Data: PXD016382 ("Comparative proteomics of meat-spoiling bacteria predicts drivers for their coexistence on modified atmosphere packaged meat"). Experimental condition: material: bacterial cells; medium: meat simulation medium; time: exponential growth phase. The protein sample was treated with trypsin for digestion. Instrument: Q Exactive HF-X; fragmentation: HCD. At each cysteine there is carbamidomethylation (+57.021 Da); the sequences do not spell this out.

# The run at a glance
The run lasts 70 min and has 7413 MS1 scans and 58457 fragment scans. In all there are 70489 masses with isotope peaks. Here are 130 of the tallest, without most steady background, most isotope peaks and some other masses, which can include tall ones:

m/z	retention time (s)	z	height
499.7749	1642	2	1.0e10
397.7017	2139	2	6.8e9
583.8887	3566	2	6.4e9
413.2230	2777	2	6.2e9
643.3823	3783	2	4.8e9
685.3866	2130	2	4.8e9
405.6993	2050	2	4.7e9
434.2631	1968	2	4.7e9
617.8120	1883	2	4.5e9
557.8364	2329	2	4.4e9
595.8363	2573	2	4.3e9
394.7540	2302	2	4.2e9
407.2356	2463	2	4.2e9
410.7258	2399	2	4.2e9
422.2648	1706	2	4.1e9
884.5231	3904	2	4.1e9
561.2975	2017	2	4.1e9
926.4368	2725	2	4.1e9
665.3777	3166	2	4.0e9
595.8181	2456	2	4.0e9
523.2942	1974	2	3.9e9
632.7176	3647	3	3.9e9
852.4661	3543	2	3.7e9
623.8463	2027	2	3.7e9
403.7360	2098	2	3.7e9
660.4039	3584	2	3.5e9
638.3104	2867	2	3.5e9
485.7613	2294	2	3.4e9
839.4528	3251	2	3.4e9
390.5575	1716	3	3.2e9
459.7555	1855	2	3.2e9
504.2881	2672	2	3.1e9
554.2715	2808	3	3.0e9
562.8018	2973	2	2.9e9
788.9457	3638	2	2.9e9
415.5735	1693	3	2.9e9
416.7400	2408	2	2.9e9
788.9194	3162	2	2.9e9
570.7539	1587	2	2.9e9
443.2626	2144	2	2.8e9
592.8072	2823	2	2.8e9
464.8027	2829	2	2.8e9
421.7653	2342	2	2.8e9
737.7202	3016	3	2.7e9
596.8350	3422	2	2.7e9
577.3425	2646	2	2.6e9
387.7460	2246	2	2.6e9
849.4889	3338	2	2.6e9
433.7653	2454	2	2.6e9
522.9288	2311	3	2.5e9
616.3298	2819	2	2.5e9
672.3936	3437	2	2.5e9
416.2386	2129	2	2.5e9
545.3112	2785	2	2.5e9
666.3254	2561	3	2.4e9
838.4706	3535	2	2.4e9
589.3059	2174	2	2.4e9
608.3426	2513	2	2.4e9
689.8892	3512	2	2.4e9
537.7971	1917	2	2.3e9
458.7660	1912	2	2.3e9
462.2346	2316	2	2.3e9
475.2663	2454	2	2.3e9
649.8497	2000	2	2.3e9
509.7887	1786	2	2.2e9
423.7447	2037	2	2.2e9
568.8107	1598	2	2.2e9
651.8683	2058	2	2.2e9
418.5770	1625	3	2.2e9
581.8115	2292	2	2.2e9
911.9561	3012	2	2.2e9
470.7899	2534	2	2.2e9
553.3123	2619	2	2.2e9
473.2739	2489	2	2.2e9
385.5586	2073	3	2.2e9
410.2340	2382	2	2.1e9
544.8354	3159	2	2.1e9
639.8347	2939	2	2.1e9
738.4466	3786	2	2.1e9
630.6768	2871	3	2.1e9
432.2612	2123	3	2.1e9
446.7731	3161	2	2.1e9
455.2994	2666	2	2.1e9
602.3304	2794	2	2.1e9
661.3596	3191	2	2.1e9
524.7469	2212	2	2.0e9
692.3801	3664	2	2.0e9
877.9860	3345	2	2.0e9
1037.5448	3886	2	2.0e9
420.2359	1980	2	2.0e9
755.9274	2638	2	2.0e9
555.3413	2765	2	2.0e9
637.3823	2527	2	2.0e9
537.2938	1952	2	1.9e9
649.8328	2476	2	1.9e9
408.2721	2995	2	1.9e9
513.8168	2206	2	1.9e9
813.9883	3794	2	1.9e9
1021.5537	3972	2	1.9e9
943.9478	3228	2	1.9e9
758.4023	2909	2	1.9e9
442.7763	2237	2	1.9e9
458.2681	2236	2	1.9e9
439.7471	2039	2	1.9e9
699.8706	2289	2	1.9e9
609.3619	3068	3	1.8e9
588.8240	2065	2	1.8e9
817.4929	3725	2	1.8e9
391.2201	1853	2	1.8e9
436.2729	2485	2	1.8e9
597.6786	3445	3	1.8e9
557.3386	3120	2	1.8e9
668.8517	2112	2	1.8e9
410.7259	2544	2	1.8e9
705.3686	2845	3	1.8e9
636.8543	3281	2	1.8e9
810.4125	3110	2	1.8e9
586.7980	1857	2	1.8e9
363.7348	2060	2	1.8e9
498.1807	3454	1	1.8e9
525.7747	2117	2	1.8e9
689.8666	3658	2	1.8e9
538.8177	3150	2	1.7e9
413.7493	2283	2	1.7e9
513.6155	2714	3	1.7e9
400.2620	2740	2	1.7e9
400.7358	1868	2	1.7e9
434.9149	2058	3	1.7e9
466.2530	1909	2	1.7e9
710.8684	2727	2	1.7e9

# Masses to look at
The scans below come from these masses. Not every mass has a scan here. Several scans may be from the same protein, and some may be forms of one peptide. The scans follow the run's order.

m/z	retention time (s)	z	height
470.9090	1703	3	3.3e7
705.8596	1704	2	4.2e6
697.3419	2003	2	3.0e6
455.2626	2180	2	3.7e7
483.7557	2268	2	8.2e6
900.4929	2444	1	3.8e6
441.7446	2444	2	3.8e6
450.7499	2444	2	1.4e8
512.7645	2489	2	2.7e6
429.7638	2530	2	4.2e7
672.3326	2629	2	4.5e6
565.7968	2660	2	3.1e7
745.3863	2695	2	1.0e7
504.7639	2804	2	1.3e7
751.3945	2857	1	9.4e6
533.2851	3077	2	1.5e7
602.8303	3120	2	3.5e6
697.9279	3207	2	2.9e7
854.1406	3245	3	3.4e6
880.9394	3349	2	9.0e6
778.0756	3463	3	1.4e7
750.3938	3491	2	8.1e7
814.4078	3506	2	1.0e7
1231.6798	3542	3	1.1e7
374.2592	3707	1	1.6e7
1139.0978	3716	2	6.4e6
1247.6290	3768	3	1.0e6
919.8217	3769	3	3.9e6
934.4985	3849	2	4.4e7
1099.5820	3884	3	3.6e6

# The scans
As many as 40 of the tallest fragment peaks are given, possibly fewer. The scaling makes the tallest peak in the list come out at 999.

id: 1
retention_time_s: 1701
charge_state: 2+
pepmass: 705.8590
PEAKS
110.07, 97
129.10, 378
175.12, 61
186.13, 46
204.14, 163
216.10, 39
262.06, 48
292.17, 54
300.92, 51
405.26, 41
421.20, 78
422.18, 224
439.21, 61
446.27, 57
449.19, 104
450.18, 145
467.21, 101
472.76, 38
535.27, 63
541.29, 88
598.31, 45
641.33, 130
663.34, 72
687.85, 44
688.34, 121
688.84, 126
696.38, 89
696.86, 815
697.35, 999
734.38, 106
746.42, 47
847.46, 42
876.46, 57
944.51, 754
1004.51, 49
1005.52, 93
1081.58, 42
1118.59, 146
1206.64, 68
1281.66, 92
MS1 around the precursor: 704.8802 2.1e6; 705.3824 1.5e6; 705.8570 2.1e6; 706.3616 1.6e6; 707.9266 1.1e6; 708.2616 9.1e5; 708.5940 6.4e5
Fragment assignments: H immonium (110.07); y1 (175.12); b2 (216.10); a4 (439.21); b4-H2O (449.19); b4-NH3 (450.18); b4 (467.21); y8 2+ (472.76); y4 (535.27); y9 2+ (541.29); y10 2+ (598.31); y5 (663.34); prec-H2O 2+ (696.86); prec-NH3 2+ (697.35); y6 (734.38); y7 (847.46); y8 (944.51); y9 (1081.58)
Shortlist: {"QSNHPIAQSICR": "98%"}

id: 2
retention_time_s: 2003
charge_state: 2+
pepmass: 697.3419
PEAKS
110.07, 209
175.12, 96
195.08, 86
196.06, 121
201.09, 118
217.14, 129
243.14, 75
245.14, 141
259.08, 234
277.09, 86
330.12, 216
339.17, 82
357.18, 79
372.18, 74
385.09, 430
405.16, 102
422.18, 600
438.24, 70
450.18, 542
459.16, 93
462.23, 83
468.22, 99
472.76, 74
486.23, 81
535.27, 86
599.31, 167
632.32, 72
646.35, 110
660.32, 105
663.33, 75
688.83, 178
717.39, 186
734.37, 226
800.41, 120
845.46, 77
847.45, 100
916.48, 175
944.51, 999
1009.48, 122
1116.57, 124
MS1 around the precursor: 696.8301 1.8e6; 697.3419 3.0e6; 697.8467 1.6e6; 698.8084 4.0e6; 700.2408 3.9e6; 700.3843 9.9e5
Against scan 1, this peptide measures about 17.03 Da lighter. The peaks in common include that scan's y1, y4, y5, y6, y7, y8 and y8 2+. Shifted by that mass: scan 1's b4 to 450.18.
Fragment assignments: H immonium (110.07); y1 (175.12); b7-H2O 2+ (357.18); a4 (422.18); b4 (450.18); y8 2+ (472.76); y4 (535.27); a6 (632.32); b6 (660.32); y5 (663.33); prec-NH3 2+ (688.83); y6 (734.37); y7 (847.45); y8 (944.51)
Shortlist: {"QSN(-17.03)HPIAQSICR": "50%", "Q(-17.03)SNHPIAQSICR": "20%", "anything else": "30%"}

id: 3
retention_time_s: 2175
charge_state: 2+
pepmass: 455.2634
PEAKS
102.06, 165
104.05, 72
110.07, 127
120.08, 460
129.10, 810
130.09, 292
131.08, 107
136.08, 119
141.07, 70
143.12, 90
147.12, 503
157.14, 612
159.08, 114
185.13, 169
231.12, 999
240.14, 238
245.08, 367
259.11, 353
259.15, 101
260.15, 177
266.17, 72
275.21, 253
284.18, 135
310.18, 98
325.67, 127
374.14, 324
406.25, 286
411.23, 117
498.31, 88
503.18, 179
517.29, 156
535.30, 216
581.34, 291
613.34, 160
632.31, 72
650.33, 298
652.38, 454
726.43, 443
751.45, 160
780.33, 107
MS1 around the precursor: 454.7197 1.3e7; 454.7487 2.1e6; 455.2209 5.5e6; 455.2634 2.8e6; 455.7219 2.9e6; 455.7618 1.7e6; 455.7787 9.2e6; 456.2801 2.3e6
Fragment assignments: y1-H2O (129.10); y1-NH3 (130.09); a2 (131.08); Y immonium (136.08); b2-H2O (141.07); y1 (147.12); b2 (159.08); b3-H2O (240.14); y2 (310.18); y3 (411.23); y5 (581.34); y6 (652.38); y7 (751.45)
Shortlist: {"GTVAGITYK": "99%"}

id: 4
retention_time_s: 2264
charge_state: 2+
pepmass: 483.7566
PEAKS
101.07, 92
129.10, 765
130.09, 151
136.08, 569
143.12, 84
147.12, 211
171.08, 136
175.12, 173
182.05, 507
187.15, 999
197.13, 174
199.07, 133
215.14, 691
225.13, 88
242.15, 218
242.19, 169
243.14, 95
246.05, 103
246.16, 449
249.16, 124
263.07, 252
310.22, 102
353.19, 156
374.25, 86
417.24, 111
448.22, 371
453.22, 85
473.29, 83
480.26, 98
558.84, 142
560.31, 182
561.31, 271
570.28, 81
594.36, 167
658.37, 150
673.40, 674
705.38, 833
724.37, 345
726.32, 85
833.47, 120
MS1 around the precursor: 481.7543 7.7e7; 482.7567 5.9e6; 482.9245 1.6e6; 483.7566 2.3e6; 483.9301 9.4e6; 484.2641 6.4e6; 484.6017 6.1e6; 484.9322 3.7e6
Fragment assignments: Y immonium (136.08); y1 (175.12); a2 (215.14); b2-H2O (225.13); b2 (243.14); y2 (246.16); y4 (448.22); y5 (561.31); y6 (724.37)
Shortlist: {"EIYLSDAR": "99%"}

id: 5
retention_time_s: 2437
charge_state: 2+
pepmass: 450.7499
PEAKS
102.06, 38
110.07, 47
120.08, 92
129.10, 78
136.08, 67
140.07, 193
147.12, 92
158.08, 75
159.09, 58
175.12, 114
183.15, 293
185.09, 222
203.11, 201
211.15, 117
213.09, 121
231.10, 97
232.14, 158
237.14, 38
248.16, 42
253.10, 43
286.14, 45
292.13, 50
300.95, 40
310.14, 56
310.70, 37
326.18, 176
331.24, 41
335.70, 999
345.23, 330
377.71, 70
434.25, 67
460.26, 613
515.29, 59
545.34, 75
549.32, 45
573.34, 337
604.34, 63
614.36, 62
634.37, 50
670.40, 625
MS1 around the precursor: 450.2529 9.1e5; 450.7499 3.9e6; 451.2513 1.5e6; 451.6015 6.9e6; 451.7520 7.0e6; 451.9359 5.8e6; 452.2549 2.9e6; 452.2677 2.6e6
Fragment assignments: a1 (102.06); y1 (175.12); int. PL-CO (183.15); a2 (203.11); int. PL (211.15); b2-H2O (213.09); b2 (231.10); y2 (232.14); int. DIG (286.14); b3-H2O (310.14); int. PLD (326.18); y6 2+ (335.70); y3 (345.23); y7-NH3 2+ (377.71); y4 (460.26); y5 (573.34); y6 (670.40)
Shortlist: {"ETPLDIGR": "99%"}

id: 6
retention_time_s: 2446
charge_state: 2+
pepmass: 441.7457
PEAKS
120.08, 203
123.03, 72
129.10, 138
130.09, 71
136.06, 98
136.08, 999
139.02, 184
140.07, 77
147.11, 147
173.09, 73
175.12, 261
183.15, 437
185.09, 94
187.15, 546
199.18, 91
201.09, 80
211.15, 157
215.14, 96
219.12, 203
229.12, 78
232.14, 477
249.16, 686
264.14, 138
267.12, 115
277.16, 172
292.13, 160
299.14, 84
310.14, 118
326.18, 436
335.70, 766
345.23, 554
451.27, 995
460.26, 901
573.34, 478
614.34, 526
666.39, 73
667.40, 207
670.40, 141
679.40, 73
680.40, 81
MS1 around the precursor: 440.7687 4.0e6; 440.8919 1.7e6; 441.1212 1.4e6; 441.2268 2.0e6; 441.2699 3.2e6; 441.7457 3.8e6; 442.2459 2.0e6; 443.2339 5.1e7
Relative to scan 5, the neutral mass is about 18.01 Da lighter. Recurring here: that scan's y1, y2, y3, y4, y5, y6 and y6 2+.
Fragment assignments: y1 (175.12); a2 (185.09); y2 (232.14); b3-H2O (292.13); b3 (310.14); int. PLD (326.18); y6 2+ (335.70); y3 (345.23); y4 (460.26); y5 (573.34); y6 (670.40)
Shortlist: {"(-18.01)-ETPLDIGR": "70%", "anything else": "30%"}

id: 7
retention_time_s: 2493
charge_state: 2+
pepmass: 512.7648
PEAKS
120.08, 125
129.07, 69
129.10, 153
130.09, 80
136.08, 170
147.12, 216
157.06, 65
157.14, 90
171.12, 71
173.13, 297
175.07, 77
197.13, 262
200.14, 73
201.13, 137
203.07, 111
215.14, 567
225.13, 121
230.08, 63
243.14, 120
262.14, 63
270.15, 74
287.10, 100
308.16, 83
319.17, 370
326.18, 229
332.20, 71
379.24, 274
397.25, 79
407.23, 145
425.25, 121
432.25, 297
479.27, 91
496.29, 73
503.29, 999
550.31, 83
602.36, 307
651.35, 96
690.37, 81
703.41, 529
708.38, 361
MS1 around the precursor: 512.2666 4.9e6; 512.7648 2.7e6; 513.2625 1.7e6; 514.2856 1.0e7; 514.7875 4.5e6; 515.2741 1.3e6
Fragment assignments: y1-NH3 (130.09); y1 (147.12); b2 (171.12)
Shortlist: {"LGCGLM(+15.99)VMK": "50%", "LGCGLMVM(+15.99)K": "35%", "anything else": "15%"}

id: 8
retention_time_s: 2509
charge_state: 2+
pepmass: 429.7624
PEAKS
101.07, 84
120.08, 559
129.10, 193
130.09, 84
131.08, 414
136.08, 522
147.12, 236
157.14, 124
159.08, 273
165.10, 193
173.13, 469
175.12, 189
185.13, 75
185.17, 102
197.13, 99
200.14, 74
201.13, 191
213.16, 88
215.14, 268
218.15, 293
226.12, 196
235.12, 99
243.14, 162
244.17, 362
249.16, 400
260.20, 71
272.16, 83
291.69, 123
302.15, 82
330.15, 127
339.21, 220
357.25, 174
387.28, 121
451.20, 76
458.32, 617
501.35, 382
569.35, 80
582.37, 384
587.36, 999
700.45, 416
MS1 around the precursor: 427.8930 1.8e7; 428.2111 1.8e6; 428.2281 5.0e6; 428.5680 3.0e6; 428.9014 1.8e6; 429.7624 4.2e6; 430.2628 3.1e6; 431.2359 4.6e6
Fragment assignments: a2 (131.08); b2 (159.08); y1 (175.12); a3 (244.17); b3 (272.16); y3 (387.28); y4 (458.32); y5-H2O (569.35); y5 (587.36); y6 (700.45)
Shortlist: {"SAIEAIVR": "99%"}

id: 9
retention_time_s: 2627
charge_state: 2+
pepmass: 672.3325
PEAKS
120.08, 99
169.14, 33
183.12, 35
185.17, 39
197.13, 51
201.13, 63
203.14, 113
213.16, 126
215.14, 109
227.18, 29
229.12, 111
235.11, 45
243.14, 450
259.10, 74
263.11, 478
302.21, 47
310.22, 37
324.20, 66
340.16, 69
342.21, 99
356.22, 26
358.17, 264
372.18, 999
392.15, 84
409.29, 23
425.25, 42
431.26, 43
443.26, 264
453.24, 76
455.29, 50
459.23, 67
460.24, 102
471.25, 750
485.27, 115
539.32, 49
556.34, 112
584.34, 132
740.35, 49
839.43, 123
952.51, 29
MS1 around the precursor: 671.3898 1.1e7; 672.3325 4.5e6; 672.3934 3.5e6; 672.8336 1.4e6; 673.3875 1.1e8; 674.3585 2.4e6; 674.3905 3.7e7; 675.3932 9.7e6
Fragment assignments: F immonium (120.08); y2-NH3 (201.13); a2 (235.11); b3 (392.15); y6 (740.35); y7 (839.43); y8 (952.51)
Shortlist: {"FDEIVEETYAK": "90%"}

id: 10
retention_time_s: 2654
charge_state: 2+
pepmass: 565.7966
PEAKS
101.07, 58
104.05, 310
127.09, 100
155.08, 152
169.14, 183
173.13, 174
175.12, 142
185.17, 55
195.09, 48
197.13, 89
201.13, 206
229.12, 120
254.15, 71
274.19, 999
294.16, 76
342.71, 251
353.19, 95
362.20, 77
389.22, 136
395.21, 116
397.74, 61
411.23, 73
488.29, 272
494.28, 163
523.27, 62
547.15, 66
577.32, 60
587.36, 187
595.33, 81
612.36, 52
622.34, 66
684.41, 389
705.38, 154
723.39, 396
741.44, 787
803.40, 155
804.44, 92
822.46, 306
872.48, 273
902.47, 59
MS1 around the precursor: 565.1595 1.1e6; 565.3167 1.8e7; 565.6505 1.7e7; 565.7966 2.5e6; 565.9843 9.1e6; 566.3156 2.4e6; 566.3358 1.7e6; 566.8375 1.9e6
Fragment assignments: y1 (175.12); a2 (201.13); b2 (229.12); y7 (803.40); y8 (902.47)
Shortlist: {"DLVSLDESPR": "90%"}

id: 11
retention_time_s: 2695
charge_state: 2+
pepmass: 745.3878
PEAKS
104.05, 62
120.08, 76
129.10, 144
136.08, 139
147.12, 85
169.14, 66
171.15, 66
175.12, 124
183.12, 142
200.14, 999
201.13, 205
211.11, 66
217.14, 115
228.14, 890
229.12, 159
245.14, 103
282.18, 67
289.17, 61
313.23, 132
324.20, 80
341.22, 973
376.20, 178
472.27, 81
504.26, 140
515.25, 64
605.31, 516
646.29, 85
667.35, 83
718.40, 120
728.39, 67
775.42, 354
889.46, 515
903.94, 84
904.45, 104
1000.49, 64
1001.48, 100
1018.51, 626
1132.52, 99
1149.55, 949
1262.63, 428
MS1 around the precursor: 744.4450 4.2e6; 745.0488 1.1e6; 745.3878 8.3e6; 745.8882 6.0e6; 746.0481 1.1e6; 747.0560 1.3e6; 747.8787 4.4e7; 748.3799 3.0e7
Fragment assignments: M immonium (104.05); y1 (175.12); a2 (200.14); b2-NH3 (211.11); int. LM-CO (217.14); b2 (228.14); int. LM (245.14); y2 (289.17); a3 (313.23); b3-NH3 (324.20); b3 (341.22); y3 (376.20); b4 (472.27); y4 (504.26); y5 (605.31); y6 (718.40); y7 (775.42); y8 (889.46); y9-H2O (1000.49); y9-NH3 (1001.48); y9 (1018.51); y10-NH3 (1132.52); y10 (1149.55); y11 (1262.63)
Shortlist: {"NLLMENGITQSNR": "99%"}

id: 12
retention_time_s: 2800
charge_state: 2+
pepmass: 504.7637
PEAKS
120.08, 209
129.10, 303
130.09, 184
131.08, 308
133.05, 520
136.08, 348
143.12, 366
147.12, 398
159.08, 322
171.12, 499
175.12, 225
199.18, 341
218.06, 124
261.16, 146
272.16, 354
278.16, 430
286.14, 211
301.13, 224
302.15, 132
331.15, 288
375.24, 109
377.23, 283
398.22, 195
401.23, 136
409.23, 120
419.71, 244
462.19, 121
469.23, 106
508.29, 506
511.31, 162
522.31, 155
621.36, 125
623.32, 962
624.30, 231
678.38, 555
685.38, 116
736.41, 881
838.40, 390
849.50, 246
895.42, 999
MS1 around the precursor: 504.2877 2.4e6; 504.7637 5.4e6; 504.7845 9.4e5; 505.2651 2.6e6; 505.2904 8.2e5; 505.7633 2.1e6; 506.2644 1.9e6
Fragment assignments: y1-H2O (129.10); y1-NH3 (130.09); C(cam) immonium (133.05); a2 (143.12); y1 (147.12); b2 (171.12); y2 (278.16); b3 (331.15); y3 (377.23); int. GLMV (401.23); y7 2+ (419.71); int. CGLM (462.19); y5 (621.36); y6 (678.38)
Shortlist: {"LGCGLMVMK": "99%"}
Probably co-isolated: SAIIDVYAR (2+), giving b2 (159.08); y1 (175.12); b3 (272.16); y3 (409.23); y5 (623.32); y6 (736.41); y7 (849.50)

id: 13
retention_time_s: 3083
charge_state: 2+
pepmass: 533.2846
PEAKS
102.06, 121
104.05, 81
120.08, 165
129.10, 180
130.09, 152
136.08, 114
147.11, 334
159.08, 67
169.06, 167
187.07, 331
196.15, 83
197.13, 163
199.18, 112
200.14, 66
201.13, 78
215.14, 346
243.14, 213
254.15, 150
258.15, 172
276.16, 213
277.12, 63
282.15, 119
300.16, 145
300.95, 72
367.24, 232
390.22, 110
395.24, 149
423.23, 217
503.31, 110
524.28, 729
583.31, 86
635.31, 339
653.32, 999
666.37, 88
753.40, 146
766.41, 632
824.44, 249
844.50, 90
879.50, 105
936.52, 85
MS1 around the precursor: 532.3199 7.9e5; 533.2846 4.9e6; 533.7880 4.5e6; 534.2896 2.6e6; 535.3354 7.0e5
Fragment assignments: a1 (102.06); F immonium (120.08); y1-H2O (129.10); y1-NH3 (130.09); y1 (147.11); a2 (159.08); b2-H2O (169.06); b2 (187.07); y2-H2O (258.15); y2 (276.16); int. FE (277.12); b3-H2O (282.15); b3 (300.16); b4-H2O (395.24); y3 (423.23); y4 (524.28); y5-H2O (635.31); y5 (653.32); y6 (766.41); y7 (879.50); y8 (936.52)
Shortlist: {"EGLLETFEK": "99%"}
Probably co-isolated: EIASYLGWK (2+), giving b2 (243.14); y3 (390.22); y4 (503.31); y5 (666.37); y6 (753.40); y7 (824.44)

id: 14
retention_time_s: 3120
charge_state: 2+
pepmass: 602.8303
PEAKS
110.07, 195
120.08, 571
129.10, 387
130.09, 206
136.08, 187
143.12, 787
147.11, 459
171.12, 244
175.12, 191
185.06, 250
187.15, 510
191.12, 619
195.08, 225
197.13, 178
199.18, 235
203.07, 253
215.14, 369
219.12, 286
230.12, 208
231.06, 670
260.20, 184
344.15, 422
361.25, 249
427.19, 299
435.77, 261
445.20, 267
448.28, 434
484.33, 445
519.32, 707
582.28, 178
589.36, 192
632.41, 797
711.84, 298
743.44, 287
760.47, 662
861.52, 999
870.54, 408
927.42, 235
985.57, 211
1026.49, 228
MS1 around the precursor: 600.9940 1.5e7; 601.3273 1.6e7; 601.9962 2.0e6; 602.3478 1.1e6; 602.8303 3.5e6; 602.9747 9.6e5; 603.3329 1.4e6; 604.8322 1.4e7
Fragment assignments: y1-H2O (129.10); y1-NH3 (130.09); y1 (147.11); int. LT-CO (187.15); int. LT-H2O (197.13); a2 (203.07); int. LT (215.14); int. TQ (230.12); b2 (231.06); y2 (260.20); b3 (344.15); y3 (361.25); b4-H2O (427.19); b4 (445.20); y4 (448.28); y5 (519.32); y6 (632.41); y7-NH3 (743.44); y7 (760.47); y8 (861.52)
Shortlist: {"DDLTQIASTIK": "90%"}

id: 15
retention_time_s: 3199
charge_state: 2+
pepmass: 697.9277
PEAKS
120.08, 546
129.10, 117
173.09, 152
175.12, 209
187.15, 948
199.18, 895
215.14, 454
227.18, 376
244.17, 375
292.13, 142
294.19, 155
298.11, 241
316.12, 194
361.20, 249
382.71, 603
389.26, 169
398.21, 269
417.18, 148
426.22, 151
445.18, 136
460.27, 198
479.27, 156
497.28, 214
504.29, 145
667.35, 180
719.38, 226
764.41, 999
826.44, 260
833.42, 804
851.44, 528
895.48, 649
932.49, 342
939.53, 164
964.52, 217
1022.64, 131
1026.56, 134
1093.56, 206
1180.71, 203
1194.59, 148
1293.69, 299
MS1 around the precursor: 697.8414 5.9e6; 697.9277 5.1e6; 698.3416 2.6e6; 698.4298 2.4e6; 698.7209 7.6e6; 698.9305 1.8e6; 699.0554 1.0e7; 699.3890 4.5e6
Fragment assignments: y1-H2O (129.10); a2 (187.15); b2 (215.14); y2 (244.17); b9 (826.44); b10 (939.53); y10 (1022.64); y12 (1180.71)
Shortlist: {"TISAGPGEIILVPK": "90%"}
Probably co-isolated: EADFVNCVVWR (2+), giving y1 (175.12); b3 (316.12); y2 (361.20); y3 (460.27); y5 (719.38); y6 (833.42); y7 (932.49); y9 (1194.59)

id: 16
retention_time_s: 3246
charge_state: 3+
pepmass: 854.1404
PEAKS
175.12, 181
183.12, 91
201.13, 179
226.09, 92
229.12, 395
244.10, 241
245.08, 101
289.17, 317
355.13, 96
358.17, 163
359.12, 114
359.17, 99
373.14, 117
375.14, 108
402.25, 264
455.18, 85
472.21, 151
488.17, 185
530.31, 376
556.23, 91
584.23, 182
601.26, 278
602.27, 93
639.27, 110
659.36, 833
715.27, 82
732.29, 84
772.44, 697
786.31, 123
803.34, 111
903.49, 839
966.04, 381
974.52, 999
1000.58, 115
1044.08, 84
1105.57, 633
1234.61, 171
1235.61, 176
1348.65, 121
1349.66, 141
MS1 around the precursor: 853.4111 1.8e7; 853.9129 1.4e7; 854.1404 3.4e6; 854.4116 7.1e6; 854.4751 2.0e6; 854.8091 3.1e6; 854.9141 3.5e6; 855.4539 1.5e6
Fragment assignments: b2-H2O (183.12); b2 (201.13); y17 2+ (966.04); y9 (1000.58); y19 2+ (1044.08)
Shortlist: {"ISTTAGVPVYIANCLPADKVTEIK": "60%", "anything else": "40%"}

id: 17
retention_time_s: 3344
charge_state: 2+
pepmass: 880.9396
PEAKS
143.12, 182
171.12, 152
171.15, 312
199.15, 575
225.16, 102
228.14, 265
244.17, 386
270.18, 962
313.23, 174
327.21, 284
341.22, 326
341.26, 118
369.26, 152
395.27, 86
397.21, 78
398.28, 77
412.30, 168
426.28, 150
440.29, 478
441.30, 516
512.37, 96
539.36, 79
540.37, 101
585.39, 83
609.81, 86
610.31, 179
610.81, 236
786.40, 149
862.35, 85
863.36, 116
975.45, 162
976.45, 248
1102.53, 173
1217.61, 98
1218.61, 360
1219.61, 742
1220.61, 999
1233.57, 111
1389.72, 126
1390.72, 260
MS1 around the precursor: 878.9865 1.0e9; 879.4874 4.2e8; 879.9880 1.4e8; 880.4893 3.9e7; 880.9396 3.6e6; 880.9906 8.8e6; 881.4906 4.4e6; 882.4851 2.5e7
Fragment assignments: b4-H2O (397.21); y6 (786.40); b9 (975.45); y9 (1102.53); y10 (1233.57)
Shortlist: {"EITALMGMQPQEAWR": "60%", "anything else": "40%"}

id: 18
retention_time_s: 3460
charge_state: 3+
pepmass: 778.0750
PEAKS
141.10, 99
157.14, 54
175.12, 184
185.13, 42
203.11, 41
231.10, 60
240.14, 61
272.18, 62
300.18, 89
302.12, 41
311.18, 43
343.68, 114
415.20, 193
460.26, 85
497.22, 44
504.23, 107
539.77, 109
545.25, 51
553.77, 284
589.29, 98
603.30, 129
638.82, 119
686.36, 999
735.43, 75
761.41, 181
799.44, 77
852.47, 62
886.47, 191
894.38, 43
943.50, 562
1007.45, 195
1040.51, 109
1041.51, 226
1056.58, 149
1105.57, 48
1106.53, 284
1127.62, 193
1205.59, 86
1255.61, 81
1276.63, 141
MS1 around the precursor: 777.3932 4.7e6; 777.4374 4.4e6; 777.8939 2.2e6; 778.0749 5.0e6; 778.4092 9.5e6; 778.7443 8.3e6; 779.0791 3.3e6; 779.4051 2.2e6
Fragment assignments: int. AI-CO (157.14); y1 (175.12); int. AI (185.13); y6 2+ (343.68); y4 (460.26); b8 2+ (504.23); b9-NH3 2+ (545.25); b9 2+ (553.77); b10 2+ (603.30); b11 2+ (638.82); y6 (686.36); y7 (799.44); y8 (886.47); y9 (943.50); b8 (1007.45); y10 (1056.58); b9 (1106.53); y11 (1127.62); b10 (1205.59); b11 (1276.63)
Shortlist: {"INSHYFMNVVAIGSIPEAVDR": "99%"}

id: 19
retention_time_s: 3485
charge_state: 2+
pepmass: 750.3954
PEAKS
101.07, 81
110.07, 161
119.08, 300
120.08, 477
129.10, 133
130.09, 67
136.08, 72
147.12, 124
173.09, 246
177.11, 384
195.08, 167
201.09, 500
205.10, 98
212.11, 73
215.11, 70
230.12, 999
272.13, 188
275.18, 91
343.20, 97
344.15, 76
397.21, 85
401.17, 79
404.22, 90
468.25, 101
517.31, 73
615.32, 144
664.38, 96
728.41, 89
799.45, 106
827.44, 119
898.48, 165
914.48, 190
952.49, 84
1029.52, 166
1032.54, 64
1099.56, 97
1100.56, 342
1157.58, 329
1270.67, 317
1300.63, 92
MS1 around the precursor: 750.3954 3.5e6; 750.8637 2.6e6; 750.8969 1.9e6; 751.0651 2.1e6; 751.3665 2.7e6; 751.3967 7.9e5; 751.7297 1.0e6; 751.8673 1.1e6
Fragment assignments: Q immonium (101.07); F immonium (120.08); y1-H2O (129.10); y1-NH3 (130.09); Y immonium (136.08); y1 (147.12); b2-H2O (212.11); b2 (230.12); y3 (275.18); b3 (343.20); y4 (404.22); y5 (517.31); y6 (664.38); y7 (827.44); y8 (898.48); y9 (1029.52); y10 (1100.56); y11 (1157.58); y12 (1270.67)
Shortlist: {"TQLGAMAYFIEGAK": "99%"}

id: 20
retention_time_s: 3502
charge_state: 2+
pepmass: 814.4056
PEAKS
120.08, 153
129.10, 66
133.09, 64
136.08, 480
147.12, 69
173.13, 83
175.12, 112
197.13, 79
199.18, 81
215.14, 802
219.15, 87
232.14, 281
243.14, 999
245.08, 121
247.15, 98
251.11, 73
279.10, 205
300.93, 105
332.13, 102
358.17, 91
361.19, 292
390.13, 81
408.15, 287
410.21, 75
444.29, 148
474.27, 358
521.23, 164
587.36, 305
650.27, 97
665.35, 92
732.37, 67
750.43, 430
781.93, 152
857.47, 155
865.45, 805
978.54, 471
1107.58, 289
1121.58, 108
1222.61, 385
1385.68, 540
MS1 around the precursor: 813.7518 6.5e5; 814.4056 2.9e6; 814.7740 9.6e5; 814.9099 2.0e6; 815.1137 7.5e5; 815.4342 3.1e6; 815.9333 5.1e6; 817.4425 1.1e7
Fragment assignments: Y immonium (136.08); y1 (175.12); a2 (215.14); y2 (232.14); b2 (243.14); int. DE (245.08); int. YD-CO (251.11); int. YD (279.10); int. DEI (358.17); y3 (361.19); int. EYD-H2O (390.13); int. EYD (408.15); y4 (474.27); b4 (521.23); y5 (587.36); b5 (650.27); y6 (750.43); y7 (865.45); y8 (978.54); y9 (1107.58); y10 (1222.61); y11 (1385.68)
Shortlist: {"LEYDEIDYIIEGR": "99%"}

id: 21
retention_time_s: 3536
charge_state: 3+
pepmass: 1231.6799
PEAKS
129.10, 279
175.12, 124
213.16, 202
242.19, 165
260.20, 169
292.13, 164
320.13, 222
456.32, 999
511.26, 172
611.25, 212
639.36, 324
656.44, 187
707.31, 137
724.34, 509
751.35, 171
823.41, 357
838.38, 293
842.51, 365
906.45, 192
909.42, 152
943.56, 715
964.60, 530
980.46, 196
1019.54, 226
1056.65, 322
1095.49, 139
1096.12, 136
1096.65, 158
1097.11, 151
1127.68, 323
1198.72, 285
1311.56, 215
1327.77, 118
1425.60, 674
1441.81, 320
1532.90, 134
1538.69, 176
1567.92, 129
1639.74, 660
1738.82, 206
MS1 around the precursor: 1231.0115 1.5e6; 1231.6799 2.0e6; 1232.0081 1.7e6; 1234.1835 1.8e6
Fragment assignments: y1-H2O (129.10); b2 (213.16); y2-H2O (242.19); y2 (260.20); y4 (456.32); int. PGEQV (511.26); y6 (656.44); y8 (842.51); y9 (943.56); b9 (964.60); y10 (1056.65); y11 (1127.68); y12 (1198.72); y13 (1327.77); y14 (1441.81); b15 (1532.90)
Shortlist: {"VLIKPGEQVPTDGVVSEGETTINEAAITGESLPVLK at M+2": "90%"}

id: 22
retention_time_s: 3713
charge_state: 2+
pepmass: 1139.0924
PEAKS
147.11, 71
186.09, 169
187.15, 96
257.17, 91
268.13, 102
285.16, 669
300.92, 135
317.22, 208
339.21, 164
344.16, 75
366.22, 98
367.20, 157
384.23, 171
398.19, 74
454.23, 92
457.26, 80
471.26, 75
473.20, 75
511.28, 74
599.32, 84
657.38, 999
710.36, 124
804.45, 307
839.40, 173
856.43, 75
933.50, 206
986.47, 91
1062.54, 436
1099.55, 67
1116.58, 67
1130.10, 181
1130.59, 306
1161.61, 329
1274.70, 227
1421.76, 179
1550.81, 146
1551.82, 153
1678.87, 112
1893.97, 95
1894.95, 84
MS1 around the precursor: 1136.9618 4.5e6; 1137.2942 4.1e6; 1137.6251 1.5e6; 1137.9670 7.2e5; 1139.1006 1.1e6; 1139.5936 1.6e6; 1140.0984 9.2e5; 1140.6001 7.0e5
Fragment assignments: y1 (147.11); b2 (186.09); a3 (257.17); b3-NH3 (268.13); b3 (285.16); y3 (317.22); b4-H2O (366.22); b4-NH3 (367.20); b4 (384.23); int. PGWG (398.19); b5-NH3 (454.23); b5 (471.26); int. SQQE (473.20); int. PGWGI (511.28); b6 (599.32); y6 (657.38); b7-NH3 (710.36); y7 (804.45); b8-NH3 (839.40); b8 (856.43); y8 (933.50); b9-NH3 (986.47); y9 (1062.54); b10-NH3 (1099.55); b10 (1116.58); prec-H2O 2+ (1130.10); prec-NH3 2+ (1130.59); y10 (1161.61); y11 (1274.70); y12 (1421.76); y13 (1550.81); y13 isotope (1551.82); y14 (1678.87); y16 (1893.97)
Shortlist: {"QGVVSQQEFLVEEFPGWGIK": "90%"}

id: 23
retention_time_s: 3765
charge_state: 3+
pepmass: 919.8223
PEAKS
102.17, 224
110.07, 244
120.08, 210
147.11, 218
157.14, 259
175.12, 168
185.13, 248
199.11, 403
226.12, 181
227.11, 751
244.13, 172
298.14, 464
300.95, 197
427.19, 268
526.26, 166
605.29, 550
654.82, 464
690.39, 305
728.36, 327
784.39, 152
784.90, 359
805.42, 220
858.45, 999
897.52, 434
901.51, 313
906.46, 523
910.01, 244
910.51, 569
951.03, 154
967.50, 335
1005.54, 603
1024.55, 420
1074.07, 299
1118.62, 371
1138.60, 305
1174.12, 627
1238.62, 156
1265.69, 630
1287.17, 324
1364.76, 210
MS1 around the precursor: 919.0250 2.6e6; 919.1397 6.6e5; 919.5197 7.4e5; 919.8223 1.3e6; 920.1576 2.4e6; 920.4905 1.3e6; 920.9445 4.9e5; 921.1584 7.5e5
Fragment assignments: H immonium (110.07); F immonium (120.08); a2 (157.14); y1 (175.12); b2 (185.13); int. PE-CO (199.11); int. PE (227.11); int. APE (298.14); int. PEAE (427.19); int. PEAEV (526.26); y6 (690.39); y7 (805.42); y23 3+ (858.45); y8 (906.46); y16 2+ (910.01); y17 2+ (967.50); y9 (1005.54); y18 2+ (1024.55); y19 2+ (1074.07); y10 (1118.62); y20 2+ (1138.60); y21 2+ (1174.12); y22 2+ (1238.62); y11 (1265.69); y23 2+ (1287.17); y12 (1364.76)
Shortlist: {"LAPEAEVNDGLFHVFIVTDSSVIER": "99%"}

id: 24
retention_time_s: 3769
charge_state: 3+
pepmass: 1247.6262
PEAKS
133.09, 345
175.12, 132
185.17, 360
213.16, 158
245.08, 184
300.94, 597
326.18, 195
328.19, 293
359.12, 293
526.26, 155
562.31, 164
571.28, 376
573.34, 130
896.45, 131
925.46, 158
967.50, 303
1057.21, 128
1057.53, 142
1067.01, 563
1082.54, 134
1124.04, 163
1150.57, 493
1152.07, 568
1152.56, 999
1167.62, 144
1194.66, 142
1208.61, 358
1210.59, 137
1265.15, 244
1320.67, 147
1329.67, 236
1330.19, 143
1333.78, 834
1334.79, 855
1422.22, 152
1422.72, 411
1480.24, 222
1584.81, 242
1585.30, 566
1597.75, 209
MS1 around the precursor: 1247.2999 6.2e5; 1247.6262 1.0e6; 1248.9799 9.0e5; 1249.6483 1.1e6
Fragment assignments: y1 (175.12); a2 (185.17); b2 (213.16); int. PLD (326.18); b3 (328.19); int. DEN (359.12); y5 (562.31); b5 (571.28); b8 (896.45); y8 (925.46); y21 2+ (1067.01); b9 (1082.54); y11 (1150.57); y23 2+ (1152.07); y23 2+ isotope (1152.56); y24 2+ (1208.61); b10 (1210.59); y25 2+ (1265.15); y26-NH3 2+ (1320.67); y27 2+ (1422.22); y27 2+ isotope (1422.72); y30 2+ (1584.81); y30 2+ isotope (1585.30); y15 (1597.75)
Shortlist: {"VLDENPLDWQLLGIGGNGHIGFNEPGASFEGTTQR at M+2": "50%", "VLDENPLDWQ(+0.98)LLGIGGNGHIGFNEPGASFEGTTQR at M+1": "40%", "anything else": "10%"}

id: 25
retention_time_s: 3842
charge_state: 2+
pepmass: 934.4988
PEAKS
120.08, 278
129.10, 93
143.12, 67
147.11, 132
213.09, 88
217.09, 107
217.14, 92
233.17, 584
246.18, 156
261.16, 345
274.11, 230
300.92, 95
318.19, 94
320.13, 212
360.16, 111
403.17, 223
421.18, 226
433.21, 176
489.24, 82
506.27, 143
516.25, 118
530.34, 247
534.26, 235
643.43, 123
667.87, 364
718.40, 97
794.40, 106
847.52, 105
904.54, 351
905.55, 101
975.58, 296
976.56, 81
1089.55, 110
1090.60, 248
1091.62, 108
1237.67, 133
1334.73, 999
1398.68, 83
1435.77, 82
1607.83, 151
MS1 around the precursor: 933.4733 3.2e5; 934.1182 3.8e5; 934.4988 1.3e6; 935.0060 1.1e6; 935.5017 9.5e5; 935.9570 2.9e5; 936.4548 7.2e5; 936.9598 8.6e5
Fragment assignments: F immonium (120.08); y1-H2O (129.10); y1 (147.11); int. DT (217.09); a2 (233.17); y2 (246.18); b2 (261.16); int. GDT (274.11); b3 (318.19); int. FGD (320.13); int. PFD (360.16); int. FGDT (421.18); b4 (433.21); a5 (506.27); b5-H2O (516.25); y5 (530.34); b5 (534.26); y6 (643.43); y13 2+ (667.87); y14 2+ (718.40); y8 (847.52); y9 (904.54); y10 (975.58); y11 (1090.60); y12 (1237.67); y13 (1334.73); y14 (1435.77); y16 (1607.83)
Shortlist: {"IFGDTPFDAGGFIGNIVK": "99%"}

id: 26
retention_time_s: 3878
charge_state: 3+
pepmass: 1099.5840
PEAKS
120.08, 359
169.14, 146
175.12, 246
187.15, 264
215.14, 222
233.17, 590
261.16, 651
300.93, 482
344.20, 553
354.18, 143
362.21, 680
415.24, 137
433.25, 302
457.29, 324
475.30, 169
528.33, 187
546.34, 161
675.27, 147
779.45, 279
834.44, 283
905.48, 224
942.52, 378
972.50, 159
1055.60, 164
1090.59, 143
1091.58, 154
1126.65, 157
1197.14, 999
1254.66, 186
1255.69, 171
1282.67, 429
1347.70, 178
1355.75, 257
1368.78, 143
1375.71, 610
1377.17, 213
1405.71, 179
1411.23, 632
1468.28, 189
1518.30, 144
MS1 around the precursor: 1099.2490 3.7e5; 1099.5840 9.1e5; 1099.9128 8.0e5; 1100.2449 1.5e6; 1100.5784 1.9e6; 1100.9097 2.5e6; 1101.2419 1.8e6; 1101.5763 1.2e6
Fragment assignments: F immonium (120.08); y1 (175.12); int. IT-CO (187.15); int. IT (215.14); a2 (233.17); b2 (261.16); b3-H2O (344.20); b3 (362.21); b4-H2O (457.29); b4 (475.30); b5-H2O (528.33); b5 (546.34); y7 (779.45); y8 (942.52); y9 (1055.60); y19 2+ (1091.58); y10 (1126.65); y21 2+ (1197.14); y11 (1255.69); y23 2+ (1282.67); y12 (1368.78); y25 2+ (1375.71); y26 2+ (1411.23); y28 2+ (1518.30)
Shortlist: {"FITIAGEGNPNTAQFTHQIEALYGLSYAIR at M+1": "90%"}

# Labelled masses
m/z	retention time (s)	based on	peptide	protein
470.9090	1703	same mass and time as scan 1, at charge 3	QSNHPIAQSICR	cadA
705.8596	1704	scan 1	QSNHPIAQSICR	cadA
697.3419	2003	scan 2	QSN(-17.03)HPIAQSICR (uncertain)	cadA, if the peptide is right
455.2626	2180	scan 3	GTVAGITYK	cadA
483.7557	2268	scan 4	EIYLSDAR	Uncharacterized conserved protein (A0A2X0QHS7)
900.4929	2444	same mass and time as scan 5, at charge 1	ETPLDIGR	Diacylglycerol kinase (A0A1D2LL47)
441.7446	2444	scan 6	(-18.01)-ETPLDIGR (uncertain)	Diacylglycerol kinase (A0A1D2LL47), if the peptide is right
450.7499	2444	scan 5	ETPLDIGR	Diacylglycerol kinase (A0A1D2LL47)
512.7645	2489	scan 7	LGCGLM(+15.99)VMK (site uncertain)	eutQ
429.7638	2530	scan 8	SAIEAIVR	eutQ
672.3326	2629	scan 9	FDEIVEETYAK	Uncharacterized conserved protein (A0A2X0QHS7)
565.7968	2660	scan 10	DLVSLDESPR	eutQ
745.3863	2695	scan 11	NLLMENGITQSNR	eutQ
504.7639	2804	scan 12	LGCGLMVMK	eutQ
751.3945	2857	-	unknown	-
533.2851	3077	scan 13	EGLLETFEK	cadA
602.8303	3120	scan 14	DDLTQIASTIK	cadA
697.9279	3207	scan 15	TISAGPGEIILVPK	eutQ
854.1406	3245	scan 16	ISTTAGVPVYIANCLPADKVTEIK (uncertain)	cadA, if the peptide is right
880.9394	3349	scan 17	EITALMGMQPQEAWR (uncertain)	cadA, if the peptide is right
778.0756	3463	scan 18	INSHYFMNVVAIGSIPEAVDR	Diacylglycerol kinase (A0A1D2LL47)
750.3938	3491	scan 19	TQLGAMAYFIEGAK	Diacylglycerol kinase (A0A1D2LL47)
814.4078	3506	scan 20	LEYDEIDYIIEGR	eutQ
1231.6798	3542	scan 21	VLIKPGEQVPTDGVVSEGETTINEAAITGESLPVLK at M+2	cadA
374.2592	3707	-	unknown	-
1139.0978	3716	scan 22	QGVVSQQEFLVEEFPGWGIK	cadA
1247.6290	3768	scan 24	VLDENPLDWQLLGIGGNGHIGFNEPGASFEGTTQR at M+2 (uncertain)	nagB
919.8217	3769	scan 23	LAPEAEVNDGLFHVFIVTDSSVIER	Diacylglycerol kinase (A0A1D2LL47)
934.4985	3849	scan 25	IFGDTPFDAGGFIGNIVK	DoxX family protein (A0A2X0QCK2)
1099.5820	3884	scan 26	FITIAGEGNPNTAQFTHQIEALYGLSYAIR at M+1	Uncharacterized conserved protein (A0A2X0QHS7)

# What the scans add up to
- Scans 1, 3, 13, 14, 21 and 22: 6 peptides of Probable cadmium-transporting ATPase (cadA, A0A1D2K928). These scans cover residues 56-64, 148-183, 359-370, 375-403 and 556-566 of its 626 residues. Scans 2, 16 and 17 may belong here too.
- Scans 4, 9 and 26: 3 peptides of Uncharacterized conserved protein (BTBSAS_20016, A0A2X0QHS7). These scans cover residues 28-57, 113-123 and 183-190 of its 207 residues.
- Scans 5, 18, 19 and 23: 4 peptides of Diacylglycerol kinase (CNY62_08705, A0A1D2LL47). These scans cover residues 120-148, 155-168 and 208-232 of its 298 residues. Scan 6 may belong here too.
- Scans 7, 8, 10, 11, 12, 15 and 20: 6 peptides of Ethanolamine utilization protein EutQ (eutQ, A0A1D2KQP0). These scans cover residues 7-27, 63-81, 89-101 and 110-123 of its 149 residues.